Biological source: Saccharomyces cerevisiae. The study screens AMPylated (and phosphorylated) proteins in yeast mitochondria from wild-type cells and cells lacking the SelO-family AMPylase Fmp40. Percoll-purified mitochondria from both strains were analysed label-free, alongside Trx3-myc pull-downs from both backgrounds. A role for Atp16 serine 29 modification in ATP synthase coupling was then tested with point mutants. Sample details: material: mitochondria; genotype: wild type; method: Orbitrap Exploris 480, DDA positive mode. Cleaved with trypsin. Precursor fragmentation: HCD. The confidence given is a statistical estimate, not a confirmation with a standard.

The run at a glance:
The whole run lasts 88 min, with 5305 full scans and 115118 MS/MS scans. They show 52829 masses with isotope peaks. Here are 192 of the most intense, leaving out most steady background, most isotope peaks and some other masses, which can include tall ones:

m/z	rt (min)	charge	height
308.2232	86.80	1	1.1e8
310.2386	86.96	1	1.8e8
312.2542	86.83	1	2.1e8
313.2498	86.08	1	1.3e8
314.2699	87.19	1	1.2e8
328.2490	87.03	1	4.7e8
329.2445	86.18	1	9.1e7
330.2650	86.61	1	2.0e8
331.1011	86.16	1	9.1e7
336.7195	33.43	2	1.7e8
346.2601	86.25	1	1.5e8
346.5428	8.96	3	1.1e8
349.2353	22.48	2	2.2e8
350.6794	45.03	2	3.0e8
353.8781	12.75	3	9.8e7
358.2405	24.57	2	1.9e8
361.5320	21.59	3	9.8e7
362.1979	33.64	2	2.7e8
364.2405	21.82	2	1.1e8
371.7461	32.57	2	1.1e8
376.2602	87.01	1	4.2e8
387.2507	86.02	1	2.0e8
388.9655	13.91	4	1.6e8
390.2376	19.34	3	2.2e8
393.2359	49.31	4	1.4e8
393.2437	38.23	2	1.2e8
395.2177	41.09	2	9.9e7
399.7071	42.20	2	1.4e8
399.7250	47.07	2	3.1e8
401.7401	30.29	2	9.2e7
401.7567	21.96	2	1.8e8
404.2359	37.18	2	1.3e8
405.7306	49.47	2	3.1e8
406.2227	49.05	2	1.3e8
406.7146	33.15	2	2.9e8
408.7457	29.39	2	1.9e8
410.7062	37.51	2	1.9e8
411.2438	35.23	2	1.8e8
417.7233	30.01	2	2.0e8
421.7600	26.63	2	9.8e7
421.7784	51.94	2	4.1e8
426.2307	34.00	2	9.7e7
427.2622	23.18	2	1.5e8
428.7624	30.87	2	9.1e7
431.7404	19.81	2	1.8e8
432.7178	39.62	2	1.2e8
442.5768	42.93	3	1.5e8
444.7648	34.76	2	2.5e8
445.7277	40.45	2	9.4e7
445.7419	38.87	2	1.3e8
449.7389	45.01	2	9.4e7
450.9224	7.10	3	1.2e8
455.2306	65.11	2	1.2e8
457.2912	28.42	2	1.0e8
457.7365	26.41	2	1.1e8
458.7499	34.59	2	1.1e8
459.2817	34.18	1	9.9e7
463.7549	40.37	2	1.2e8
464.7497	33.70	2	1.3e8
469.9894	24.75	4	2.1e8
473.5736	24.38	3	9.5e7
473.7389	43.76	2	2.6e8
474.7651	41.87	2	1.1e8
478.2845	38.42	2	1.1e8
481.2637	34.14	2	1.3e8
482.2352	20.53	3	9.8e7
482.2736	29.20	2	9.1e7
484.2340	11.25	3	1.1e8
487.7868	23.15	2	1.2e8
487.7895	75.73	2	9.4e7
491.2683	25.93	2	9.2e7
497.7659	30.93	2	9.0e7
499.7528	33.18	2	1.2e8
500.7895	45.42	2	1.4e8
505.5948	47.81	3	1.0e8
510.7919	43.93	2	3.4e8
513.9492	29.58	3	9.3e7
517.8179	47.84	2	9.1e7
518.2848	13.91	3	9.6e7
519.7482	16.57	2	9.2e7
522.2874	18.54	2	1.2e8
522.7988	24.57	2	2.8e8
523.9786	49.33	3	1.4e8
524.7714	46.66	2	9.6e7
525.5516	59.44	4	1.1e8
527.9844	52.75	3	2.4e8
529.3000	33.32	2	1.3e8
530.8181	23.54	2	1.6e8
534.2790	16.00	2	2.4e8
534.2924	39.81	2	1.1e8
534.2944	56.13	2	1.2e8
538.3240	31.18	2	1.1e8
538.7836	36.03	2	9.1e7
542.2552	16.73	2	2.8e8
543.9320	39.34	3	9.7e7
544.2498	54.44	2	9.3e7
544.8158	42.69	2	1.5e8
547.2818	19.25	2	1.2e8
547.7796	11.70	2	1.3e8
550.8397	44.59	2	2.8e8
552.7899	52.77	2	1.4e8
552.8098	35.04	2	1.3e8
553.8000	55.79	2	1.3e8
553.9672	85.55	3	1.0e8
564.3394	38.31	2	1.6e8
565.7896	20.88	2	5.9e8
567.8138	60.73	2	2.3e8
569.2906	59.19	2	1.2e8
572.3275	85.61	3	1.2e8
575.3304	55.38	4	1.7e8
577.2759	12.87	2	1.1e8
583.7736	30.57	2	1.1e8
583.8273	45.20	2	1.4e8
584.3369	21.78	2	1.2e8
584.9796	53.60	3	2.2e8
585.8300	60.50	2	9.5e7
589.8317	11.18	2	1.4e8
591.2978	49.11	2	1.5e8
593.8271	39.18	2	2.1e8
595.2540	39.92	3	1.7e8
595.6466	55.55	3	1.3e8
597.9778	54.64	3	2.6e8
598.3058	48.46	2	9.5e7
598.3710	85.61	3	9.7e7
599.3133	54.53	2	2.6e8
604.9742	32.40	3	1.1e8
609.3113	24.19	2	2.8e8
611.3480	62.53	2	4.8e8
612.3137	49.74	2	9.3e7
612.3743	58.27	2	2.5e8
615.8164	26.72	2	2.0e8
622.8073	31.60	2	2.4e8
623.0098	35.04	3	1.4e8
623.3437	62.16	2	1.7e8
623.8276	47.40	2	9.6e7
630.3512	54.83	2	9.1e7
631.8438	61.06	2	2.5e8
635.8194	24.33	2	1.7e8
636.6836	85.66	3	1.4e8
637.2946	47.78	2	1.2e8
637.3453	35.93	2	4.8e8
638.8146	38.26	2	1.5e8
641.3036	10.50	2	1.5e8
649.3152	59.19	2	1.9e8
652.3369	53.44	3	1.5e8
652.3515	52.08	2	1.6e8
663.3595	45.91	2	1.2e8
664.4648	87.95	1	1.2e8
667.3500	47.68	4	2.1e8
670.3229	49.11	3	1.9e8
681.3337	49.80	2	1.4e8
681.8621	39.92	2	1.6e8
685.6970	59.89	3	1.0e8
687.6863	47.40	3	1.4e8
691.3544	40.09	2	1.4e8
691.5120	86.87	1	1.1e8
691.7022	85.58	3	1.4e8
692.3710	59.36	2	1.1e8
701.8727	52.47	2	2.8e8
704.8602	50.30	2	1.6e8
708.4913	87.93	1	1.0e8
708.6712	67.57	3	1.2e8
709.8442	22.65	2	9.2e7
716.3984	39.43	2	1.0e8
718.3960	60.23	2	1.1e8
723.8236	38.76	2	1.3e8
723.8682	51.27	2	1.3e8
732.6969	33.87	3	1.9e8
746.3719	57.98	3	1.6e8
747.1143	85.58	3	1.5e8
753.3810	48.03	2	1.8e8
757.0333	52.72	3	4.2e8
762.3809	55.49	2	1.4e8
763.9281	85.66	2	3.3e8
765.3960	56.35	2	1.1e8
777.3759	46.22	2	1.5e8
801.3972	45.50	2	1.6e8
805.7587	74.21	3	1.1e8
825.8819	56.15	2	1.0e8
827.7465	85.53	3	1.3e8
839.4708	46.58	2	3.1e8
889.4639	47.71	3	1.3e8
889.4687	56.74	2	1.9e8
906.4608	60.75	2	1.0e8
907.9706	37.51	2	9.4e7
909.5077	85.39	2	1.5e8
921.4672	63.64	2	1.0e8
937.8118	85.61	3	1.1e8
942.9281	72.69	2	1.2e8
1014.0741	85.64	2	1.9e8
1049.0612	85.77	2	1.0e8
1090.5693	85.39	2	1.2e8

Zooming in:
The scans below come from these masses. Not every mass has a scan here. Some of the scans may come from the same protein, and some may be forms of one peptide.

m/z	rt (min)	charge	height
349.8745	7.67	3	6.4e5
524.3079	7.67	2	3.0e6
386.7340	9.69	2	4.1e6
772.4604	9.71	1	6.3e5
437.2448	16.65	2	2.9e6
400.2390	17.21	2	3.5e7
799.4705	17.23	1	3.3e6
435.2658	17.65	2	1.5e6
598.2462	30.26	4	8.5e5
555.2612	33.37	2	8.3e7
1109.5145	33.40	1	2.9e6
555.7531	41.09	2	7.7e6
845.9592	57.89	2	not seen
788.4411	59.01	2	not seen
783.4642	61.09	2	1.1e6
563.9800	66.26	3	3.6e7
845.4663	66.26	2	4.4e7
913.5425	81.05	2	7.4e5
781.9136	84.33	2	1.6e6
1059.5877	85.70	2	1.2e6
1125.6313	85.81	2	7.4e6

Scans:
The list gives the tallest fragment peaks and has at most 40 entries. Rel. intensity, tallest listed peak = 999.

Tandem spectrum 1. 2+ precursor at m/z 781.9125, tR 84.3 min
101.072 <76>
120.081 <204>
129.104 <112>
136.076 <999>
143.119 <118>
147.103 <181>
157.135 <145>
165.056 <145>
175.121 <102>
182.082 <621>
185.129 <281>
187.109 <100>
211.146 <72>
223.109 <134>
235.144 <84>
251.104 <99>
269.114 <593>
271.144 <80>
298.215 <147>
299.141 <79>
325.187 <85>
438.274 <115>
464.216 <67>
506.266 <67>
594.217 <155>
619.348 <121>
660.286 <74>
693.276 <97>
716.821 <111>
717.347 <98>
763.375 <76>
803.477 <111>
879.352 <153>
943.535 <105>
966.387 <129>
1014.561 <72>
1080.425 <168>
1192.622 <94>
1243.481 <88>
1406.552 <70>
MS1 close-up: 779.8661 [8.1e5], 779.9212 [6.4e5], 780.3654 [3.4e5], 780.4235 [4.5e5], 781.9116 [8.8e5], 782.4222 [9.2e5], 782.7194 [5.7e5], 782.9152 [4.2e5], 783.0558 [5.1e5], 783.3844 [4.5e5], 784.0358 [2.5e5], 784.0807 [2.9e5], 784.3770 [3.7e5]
Labelled peaks: 136.076 = Y immonium, 157.135 = a2, 182.082 = y1, 185.129 = b2, 187.109 = internal VS, 251.104 = y2-H2O, 269.114 = y2, 298.215 = b3, 619.348 = b6, 803.477 = b8, 943.535 = b10-H2O, 1014.561 = b11-H2O
Proposed peptide: ALLYSALAGTAYVSY (very likely)

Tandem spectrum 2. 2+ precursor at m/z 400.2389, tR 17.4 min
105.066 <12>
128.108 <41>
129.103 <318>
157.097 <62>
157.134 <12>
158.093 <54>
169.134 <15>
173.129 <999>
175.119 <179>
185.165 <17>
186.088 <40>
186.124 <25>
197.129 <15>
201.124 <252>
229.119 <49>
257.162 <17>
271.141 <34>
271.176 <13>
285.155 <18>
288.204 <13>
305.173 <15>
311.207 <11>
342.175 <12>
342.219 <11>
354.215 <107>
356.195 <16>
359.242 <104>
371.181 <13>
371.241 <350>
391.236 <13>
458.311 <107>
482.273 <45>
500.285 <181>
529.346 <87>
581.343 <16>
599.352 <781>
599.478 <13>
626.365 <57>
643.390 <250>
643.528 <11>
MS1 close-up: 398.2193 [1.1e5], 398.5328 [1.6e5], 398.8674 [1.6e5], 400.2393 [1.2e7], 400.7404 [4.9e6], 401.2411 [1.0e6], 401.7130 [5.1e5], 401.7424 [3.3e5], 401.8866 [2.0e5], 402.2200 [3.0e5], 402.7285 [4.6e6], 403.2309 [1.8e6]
Labelled peaks: 158.093 = y1-NH3, 169.134 = internal PV-CO, 173.129 = a2, 175.119 = y1, 197.129 = internal PV, 201.124 = b2, 229.119 = internal VE, 257.162 = y2-NH3, 354.215 = y3-NH3, 371.241 = y3, 391.236 = prec-H2O++, 482.273 = y4-H2O, 500.285 = y4, 581.343 = y5-H2O, 599.352 = y5
Proposed peptide: SIVEPVR (near certain)

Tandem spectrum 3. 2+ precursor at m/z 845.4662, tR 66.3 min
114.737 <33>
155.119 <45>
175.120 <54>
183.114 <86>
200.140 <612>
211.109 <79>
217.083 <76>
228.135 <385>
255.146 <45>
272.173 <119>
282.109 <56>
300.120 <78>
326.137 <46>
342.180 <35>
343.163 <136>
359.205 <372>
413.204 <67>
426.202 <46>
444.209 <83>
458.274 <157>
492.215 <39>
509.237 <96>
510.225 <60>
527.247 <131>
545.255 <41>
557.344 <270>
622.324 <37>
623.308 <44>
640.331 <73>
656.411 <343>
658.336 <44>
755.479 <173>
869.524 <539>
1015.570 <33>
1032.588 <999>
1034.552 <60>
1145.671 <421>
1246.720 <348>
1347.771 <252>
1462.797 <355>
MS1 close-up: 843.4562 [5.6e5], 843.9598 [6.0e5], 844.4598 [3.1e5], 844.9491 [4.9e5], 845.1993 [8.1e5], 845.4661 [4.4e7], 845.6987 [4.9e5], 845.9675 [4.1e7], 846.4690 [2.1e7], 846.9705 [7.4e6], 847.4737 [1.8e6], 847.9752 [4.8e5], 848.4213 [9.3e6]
Labelled peaks: 175.120 = y1, 200.140 = a2, 211.109 = b2-NH3, 217.083 = internal DT, 228.135 = b2, 255.146 = y2-NH3, 272.173 = y2, 326.137 = b3-NH3, 342.180 = y3-NH3, 343.163 = b3, 359.205 = y3, 426.202 = b4-H2O, 444.209 = b4, 458.274 = y4, 527.247 = b5-H2O, 545.255 = b5, 557.344 = y5, 640.331 = b6-H2O, 656.411 = y6, 755.479 = y7, 869.524 = y8, 1015.570 = y9-NH3, 1032.588 = y9, 1145.671 = y10, 1246.720 = y11, 1347.771 = y12, 1462.797 = y13
Proposed peptide: NLDTTLYNVVVVSPR (near certain)

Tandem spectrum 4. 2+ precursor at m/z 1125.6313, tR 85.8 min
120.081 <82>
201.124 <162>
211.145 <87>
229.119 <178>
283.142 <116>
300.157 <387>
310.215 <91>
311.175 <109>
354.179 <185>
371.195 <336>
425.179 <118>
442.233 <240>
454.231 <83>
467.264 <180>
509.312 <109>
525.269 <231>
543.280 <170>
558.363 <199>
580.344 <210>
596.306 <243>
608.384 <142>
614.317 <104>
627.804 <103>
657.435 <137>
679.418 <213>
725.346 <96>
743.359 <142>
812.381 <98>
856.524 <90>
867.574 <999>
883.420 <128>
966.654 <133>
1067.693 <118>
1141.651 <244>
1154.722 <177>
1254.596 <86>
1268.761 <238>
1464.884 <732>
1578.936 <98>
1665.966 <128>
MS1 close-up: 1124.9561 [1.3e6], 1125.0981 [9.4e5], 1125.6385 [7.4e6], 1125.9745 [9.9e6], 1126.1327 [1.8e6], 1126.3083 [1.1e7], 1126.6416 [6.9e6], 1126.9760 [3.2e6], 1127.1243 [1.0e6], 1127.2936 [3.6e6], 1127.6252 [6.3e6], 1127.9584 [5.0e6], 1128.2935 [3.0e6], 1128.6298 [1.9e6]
Labelled peaks: 120.081 = F immonium, 425.179 = b3, 856.524 = y8, 883.420 = b7, 1141.651 = y11, 1464.884 = y14
Proposed peptide: NYFLFTPLLPSTPVGTIELK (very likely)

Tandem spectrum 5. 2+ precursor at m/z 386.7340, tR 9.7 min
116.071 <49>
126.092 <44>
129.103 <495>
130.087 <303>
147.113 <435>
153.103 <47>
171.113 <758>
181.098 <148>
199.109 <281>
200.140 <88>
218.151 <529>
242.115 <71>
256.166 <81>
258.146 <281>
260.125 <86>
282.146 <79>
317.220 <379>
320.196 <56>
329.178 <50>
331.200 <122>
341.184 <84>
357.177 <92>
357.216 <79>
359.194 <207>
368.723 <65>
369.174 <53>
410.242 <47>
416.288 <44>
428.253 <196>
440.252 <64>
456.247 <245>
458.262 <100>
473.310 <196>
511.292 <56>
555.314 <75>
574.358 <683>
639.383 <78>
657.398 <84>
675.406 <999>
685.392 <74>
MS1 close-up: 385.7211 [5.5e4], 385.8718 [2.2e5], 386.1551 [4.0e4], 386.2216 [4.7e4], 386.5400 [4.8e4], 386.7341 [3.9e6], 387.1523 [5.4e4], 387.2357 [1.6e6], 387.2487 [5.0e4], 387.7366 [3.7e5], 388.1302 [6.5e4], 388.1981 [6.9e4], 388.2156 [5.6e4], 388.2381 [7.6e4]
Labelled peaks: 129.103 = y1-H2O, 130.087 = y1-NH3, 147.113 = y1, 171.113 = a2, 181.098 = b2-H2O, 199.109 = b2, 200.140 = y2-H2O, 218.151 = y2, 242.115 = internal TTG-H2O, 256.166 = internal GVV, 258.146 = internal TGV, 260.125 = internal TTG, 282.146 = b3-H2O, 317.220 = y3, 357.177 = b4, 357.216 = internal TGVV, 359.194 = internal TTGV, 416.288 = y4, 428.253 = a5, 456.247 = b5, 473.310 = y5, 555.314 = b6, 574.358 = y6, 657.398 = y7-H2O, 675.406 = y7
Proposed peptide: PTTGVVAK (near certain)

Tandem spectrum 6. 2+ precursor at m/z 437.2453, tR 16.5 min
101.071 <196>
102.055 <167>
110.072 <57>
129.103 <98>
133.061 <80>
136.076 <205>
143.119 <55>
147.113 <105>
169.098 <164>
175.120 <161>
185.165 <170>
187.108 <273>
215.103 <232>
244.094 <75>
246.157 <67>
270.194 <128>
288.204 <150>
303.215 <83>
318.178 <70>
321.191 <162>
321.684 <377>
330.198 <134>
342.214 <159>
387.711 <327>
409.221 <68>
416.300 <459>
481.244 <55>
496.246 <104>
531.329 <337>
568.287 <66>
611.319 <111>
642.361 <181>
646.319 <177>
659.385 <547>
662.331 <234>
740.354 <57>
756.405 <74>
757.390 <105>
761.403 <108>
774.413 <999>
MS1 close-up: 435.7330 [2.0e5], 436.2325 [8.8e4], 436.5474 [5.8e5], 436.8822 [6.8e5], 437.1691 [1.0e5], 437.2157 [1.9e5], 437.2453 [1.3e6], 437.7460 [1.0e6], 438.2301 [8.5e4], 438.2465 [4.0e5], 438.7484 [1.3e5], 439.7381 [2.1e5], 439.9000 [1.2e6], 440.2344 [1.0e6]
Labelled peaks: 101.071 = Q immonium, 129.103 = y1-H2O, 147.113 = y1, 187.108 = a2, 215.103 = b2, 244.094 = internal DQ, 270.194 = internal LR, 303.215 = y2, 321.191 = y5-H2O++, 321.684 = y5-NH3++, 330.198 = y5++, 387.711 = y6++, 416.300 = y3, 531.329 = y4, 642.361 = y5-NH3, 659.385 = y5, 756.405 = y6-H2O, 757.390 = y6-NH3, 774.413 = y6
Proposed peptide: VDQDLRK (near certain)

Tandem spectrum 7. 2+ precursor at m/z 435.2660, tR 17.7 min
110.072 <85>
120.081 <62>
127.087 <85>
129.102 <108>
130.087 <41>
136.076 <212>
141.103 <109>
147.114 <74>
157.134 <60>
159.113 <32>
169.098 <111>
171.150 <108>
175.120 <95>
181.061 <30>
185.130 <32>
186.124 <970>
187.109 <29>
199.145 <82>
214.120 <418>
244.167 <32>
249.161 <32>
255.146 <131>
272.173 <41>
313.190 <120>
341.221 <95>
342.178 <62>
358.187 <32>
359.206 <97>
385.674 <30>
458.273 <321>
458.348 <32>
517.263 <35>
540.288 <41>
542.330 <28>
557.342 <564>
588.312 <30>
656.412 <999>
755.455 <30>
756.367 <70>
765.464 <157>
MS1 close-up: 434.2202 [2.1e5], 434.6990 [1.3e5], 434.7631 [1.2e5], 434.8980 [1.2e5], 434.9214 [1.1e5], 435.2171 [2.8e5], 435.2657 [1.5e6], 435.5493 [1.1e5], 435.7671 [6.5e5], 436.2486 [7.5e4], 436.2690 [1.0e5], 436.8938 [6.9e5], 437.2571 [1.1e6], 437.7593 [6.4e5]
Against scan 3, this peptide measures about 820.40 Da lighter. Shared peaks include scan 3's y1, y2, y3, y4, y5 and y6.
Labelled peaks: 159.113 = internal VS-CO, 169.098 = internal VS-H2O, 171.150 = internal VV-CO, 175.120 = y1, 186.124 = a2, 187.109 = internal VS, 199.145 = internal VV, 214.120 = b2, 255.146 = y2-NH3, 272.173 = y2, 313.190 = b3, 342.178 = y3-NH3, 359.206 = y3, 458.273 = y4, 557.342 = y5, 656.412 = y6
Proposed peptide: NVVVVSPR (near certain)

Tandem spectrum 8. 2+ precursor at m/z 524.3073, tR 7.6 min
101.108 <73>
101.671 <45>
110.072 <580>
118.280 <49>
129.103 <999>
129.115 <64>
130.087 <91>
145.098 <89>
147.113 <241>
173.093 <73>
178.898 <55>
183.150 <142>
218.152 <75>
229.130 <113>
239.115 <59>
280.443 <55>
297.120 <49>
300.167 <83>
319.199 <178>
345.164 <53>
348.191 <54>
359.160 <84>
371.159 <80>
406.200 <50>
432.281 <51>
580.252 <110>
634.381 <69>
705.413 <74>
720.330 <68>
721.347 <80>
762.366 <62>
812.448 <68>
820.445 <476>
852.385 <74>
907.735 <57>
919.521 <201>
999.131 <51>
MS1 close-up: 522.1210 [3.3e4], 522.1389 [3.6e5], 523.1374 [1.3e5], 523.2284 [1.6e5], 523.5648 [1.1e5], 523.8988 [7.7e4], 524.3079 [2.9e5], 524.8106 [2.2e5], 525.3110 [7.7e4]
Labelled peaks: 101.108 = a1, 129.103 = y1-H2O, 130.087 = y1-NH3, 147.113 = y1, 218.152 = y2, 319.199 = y3, 432.281 = y4, 634.381 = y6, 705.413 = y7, 812.448 = b8-H2O, 820.445 = y8, 919.521 = y9
Proposed peptide: KVDATTITAK (near certain)

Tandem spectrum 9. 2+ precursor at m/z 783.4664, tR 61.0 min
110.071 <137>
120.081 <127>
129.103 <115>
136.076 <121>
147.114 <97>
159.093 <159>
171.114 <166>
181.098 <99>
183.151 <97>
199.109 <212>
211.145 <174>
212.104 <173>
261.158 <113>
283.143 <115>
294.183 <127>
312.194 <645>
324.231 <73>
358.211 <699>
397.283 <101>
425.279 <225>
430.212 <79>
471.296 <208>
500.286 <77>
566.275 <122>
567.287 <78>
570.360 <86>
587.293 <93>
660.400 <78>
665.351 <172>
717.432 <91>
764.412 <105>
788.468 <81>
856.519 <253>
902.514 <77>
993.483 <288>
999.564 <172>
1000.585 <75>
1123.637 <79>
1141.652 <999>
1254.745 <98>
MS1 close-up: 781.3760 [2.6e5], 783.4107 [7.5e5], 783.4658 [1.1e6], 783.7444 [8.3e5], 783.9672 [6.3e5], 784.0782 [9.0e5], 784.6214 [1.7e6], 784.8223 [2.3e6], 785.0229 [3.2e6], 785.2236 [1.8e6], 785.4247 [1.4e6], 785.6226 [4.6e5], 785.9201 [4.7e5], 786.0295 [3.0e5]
Labelled peaks: 129.103 = y1-H2O, 147.114 = y1, 171.114 = a2, 181.098 = b2-H2O, 183.151 = internal PL-CO, 199.109 = b2, 211.145 = internal PL, 294.183 = b3-H2O, 312.194 = b3, 324.231 = internal PLL, 397.283 = a4, 425.279 = b4, 660.400 = y6, 856.519 = y8, 1123.637 = y11-H2O, 1141.652 = y11, 1254.745 = y12
Proposed peptide: TPLLPSTPVGTIELK (very likely)

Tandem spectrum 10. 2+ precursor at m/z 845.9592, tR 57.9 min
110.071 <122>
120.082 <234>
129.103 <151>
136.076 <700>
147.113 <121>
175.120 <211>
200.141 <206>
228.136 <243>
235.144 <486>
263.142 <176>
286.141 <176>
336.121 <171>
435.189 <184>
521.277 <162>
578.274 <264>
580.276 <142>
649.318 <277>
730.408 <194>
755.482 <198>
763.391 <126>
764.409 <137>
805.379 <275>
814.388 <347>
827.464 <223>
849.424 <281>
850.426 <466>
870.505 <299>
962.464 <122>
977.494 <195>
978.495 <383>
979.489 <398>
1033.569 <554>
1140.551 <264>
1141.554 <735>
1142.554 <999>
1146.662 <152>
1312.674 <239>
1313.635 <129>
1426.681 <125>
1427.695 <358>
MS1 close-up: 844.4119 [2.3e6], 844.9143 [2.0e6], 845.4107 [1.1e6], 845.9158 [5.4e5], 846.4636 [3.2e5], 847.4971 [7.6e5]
Compared with scan 3, the neutral mass is about 0.99 Da heavier. Recurring here: scan 3's b2, y1 and y7. Shifted by that mass: scan 3's y8 to 870.505, y9 to 1033.569, y10 to 1146.662.
Labelled peaks: 136.076 = Y immonium, 175.120 = y1, 200.141 = a2, 228.136 = b2, 755.482 = y7, 870.505 = y8, 1033.569 = y9, 1146.662 = y10
Proposed peptide: NLDTTLYN(deam)VVVVSPR (likely)

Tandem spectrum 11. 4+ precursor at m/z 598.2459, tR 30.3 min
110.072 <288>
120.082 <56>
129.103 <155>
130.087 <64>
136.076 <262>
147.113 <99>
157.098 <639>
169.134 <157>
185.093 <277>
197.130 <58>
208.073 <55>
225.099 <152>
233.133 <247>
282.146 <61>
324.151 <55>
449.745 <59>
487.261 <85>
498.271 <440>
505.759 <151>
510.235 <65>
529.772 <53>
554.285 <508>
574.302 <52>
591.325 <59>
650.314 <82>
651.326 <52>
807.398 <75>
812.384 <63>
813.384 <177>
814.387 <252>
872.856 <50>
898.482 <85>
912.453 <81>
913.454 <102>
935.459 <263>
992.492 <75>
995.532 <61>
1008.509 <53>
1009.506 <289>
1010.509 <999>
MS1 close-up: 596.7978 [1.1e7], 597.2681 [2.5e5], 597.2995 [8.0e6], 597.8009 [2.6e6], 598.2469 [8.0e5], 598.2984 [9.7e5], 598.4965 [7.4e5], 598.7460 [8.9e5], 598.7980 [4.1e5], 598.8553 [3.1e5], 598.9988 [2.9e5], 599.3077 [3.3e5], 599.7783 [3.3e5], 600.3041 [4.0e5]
Labelled peaks: 110.072 = H immonium, 129.103 = y1-H2O, 130.087 = y1-NH3, 136.076 = Y immonium, 147.113 = y1, 225.099 = b2, 324.151 = b6++, 487.261 = y4, 510.235 = b5
Proposed peptide: SHGEVHYYEAEAYDVDPENK with a calcium ion in place of two protons (+37.947 Da); the site is not settled (toss-up)

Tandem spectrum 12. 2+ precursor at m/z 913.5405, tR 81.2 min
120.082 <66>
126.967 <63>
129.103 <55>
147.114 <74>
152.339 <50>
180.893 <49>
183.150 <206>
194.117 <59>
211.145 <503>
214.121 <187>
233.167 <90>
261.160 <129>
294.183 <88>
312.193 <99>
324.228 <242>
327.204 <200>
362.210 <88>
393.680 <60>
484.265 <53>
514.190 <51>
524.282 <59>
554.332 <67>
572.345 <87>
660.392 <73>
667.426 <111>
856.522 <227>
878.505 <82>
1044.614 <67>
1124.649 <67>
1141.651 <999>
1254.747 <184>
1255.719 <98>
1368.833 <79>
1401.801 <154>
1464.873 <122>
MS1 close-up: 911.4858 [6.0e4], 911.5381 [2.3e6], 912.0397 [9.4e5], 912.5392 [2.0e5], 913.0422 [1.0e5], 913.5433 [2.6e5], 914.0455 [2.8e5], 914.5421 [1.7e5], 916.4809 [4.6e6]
Compared with scan 9, this peptide measures about 260.15 Da heavier. Shared peaks include scan 9's y1, y6, y8, y11 and y12. Shifted by that mass: that scan's b3 to 572.345 (b5 here).
Labelled peaks: 120.082 = F immonium, 129.103 = y1-H2O, 147.114 = y1, 183.150 = internal PL-CO, 211.145 = internal PL, 233.167 = a2, 261.160 = b2, 294.183 = internal TPL-H2O, 312.193 = internal TPL, 324.228 = internal PLL, 362.210 = b3, 554.332 = b5-H2O, 572.345 = b5, 660.392 = y6, 667.426 = b6-H2O, 856.522 = y8, 1044.614 = y10, 1141.651 = y11, 1254.747 = y12, 1464.873 = y14
Proposed peptide: LFTPLLPSTPVGTIELK (near certain)

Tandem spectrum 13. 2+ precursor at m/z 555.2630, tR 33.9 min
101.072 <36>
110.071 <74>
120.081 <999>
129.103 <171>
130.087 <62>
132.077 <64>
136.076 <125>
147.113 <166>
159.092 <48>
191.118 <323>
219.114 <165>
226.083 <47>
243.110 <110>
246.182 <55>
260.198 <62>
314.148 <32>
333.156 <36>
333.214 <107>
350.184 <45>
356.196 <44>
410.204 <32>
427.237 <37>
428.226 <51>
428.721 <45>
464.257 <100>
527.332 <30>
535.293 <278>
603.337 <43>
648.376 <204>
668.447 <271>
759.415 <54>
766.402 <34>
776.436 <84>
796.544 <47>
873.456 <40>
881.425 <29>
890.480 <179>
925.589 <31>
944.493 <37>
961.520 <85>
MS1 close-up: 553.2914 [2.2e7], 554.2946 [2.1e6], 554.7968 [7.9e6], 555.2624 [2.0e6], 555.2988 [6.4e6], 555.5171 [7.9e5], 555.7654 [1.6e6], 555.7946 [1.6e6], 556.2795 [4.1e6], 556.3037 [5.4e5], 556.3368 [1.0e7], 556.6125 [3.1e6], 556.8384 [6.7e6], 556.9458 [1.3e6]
Labelled peaks: 129.103 = y1-H2O, 130.087 = y1-NH3, 136.076 = Y immonium, 147.113 = y1, 260.198 = y2, 603.337 = y5, 766.402 = y6, 881.425 = y7
Proposed peptide: NNDYDLDLK (very likely)
Likely interfering peptide: FANQIAMSVK, 2+, precursor 554.80. Ions: 219.114 = b2, 246.182 = y2, 333.156 = b3, 333.214 = y3, 464.257 = y4, 535.293 = y5, 648.376 = y6, 776.436 = y7, 890.480 = y8, 961.520 = y9

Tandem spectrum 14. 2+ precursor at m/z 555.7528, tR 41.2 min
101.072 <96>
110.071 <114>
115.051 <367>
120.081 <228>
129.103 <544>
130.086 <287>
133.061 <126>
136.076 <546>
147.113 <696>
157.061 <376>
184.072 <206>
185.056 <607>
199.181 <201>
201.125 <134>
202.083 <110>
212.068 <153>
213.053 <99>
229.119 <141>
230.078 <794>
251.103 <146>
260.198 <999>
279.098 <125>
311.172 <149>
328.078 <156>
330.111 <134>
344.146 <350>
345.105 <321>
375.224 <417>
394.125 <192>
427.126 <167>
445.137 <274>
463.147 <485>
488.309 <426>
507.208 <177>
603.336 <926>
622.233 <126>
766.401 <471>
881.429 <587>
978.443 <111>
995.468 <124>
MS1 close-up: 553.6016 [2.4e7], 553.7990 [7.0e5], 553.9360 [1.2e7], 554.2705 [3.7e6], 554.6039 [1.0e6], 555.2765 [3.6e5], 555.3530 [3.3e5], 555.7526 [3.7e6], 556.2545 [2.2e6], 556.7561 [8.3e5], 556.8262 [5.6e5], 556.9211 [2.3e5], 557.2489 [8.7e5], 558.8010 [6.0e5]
Relative to scan 13, this peptide measures about 0.98 Da heavier. Shared peaks include that scan's y1, y2, y5, y6 and y7.
Labelled peaks: 129.103 = y1-H2O, 130.086 = y1-NH3, 136.076 = Y immonium, 147.113 = y1, 201.125 = internal DL-CO, 202.083 = a2, 212.068 = b2-H2O, 213.053 = b2-NH3, 229.119 = internal DL, 230.078 = b2, 251.103 = internal DY-CO, 260.198 = y2, 279.098 = internal DY, 328.078 = b3-NH3, 344.146 = internal DLD, 345.105 = b3, 375.224 = y3, 394.125 = internal DYD, 488.309 = y4, 507.208 = internal DYDL, 603.336 = y5, 766.401 = y6, 881.429 = y7, 978.443 = y8-NH3, 995.468 = y8
Proposed peptide: N(deam)NDYDLDLK (very likely) or NN(deam)DYDLDLK (long shot)

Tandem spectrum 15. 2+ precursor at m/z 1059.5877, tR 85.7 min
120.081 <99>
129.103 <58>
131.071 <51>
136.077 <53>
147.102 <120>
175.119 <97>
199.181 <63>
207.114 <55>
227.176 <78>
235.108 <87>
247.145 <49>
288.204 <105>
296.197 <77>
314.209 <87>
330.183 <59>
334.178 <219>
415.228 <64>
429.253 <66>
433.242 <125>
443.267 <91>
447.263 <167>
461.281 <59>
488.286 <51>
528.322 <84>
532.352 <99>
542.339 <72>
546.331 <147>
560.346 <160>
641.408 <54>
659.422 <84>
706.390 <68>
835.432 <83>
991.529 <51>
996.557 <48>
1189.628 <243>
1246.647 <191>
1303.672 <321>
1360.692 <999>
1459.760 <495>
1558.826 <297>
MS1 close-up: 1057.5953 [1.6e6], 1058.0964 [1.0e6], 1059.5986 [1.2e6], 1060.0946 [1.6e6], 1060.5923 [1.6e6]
Labelled peaks: 120.081 = F immonium, 175.119 = y1, 199.181 = a2, 207.114 = internal SF-CO, 227.176 = b2, 235.108 = internal SF, 247.145 = internal FV, 288.204 = y2, 296.197 = b3-H2O, 314.209 = b3, 334.178 = internal SFV, 443.267 = b4-H2O, 447.263 = internal LSFV, 461.281 = b4, 488.286 = y4, 532.352 = a5, 542.339 = b5-H2O, 560.346 = b5, 641.408 = b6-H2O, 659.422 = b6, 706.390 = y6, 835.432 = y7, 991.529 = y9, 1189.628 = y11, 1246.647 = y12, 1303.672 = y13, 1360.692 = y14, 1459.760 = y15, 1558.826 = y16
Proposed peptide: LLSFVVVGGGPTGVEFAAELR (near certain)

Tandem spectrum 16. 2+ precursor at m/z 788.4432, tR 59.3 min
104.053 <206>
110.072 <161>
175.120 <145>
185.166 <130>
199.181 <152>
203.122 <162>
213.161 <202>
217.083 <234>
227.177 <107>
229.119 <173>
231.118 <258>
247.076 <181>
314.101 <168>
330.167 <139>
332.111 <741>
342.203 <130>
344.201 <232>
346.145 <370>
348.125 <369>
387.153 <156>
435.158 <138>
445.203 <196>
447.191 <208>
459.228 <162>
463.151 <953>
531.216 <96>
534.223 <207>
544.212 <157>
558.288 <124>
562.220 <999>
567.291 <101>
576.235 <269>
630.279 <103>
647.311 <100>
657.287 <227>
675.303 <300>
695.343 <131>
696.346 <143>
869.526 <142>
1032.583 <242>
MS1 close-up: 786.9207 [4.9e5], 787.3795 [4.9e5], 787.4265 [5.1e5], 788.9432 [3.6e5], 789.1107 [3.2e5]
Relative to scan 3, the neutral mass is about 114.05 Da lighter. The peaks in common include that scan's y1, y8 and y9. Shifted by that mass: that scan's b3 to 229.119 (b2 here), b4 to 330.167 (b3 here).
Labelled peaks: 175.120 = y1, 229.119 = b2, 330.167 = b3, 869.526 = y8, 1032.583 = y9
Proposed peptide: LDTTLYNVVVVSPR (likely)

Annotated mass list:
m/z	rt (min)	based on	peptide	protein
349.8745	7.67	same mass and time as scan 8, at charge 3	KVDATTITAK	NDE1
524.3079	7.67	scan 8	KVDATTITAK	NDE1
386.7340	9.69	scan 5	PTTGVVAK	NDE1
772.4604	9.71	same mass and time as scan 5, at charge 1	PTTGVVAK	NDE1
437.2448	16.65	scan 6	VDQDLRK	NDE1
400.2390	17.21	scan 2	SIVEPVR	NDE1 (or a close relative)
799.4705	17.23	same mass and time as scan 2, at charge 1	SIVEPVR	NDE1 (or a close relative)
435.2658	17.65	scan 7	NVVVVSPR	NDE1
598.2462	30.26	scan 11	SHGEVHYYEAEAYDVDPENK plus a calcium ion in place of two protons (+37.947 Da), site not determined (only a guess)	NDE1, if the peptide is right
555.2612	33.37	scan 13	NNDYDLDLK	NDE1
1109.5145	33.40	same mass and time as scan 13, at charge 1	NNDYDLDLK	NDE1
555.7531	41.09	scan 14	N(deam)NDYDLDLK (site uncertain)	NDE1
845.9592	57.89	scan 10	NLDTTLYN(deam)VVVVSPR (uncertain)	NDE1, if the peptide is right
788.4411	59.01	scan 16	LDTTLYNVVVVSPR (uncertain)	NDE1, if the peptide is right
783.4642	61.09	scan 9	TPLLPSTPVGTIELK	NDE1
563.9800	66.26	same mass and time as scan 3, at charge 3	NLDTTLYNVVVVSPR	NDE1
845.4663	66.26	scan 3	NLDTTLYNVVVVSPR	NDE1
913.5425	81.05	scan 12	LFTPLLPSTPVGTIELK	NDE1
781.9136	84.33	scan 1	ALLYSALAGTAYVSY	NDE1
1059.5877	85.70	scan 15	LLSFVVVGGGPTGVEFAAELR	NDE1
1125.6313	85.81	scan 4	NYFLFTPLLPSTPVGTIELK	NDE1

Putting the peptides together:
- Scans 1, 2, 3, 4, 5, 6, 7, 8, 9, 12, 13, 14 and 15: 12 peptides of External NADH-ubiquinone oxidoreductase 1, mitochondrial (NDE1, P40215). These scans cover residues 53-60, 74-88, 130-171, 206-214, 274-294, 297-303 and 354-363 of its 560 residues. 1 of the peptides could also come from a close relative. Scans 10, 11 and 16 may belong here too.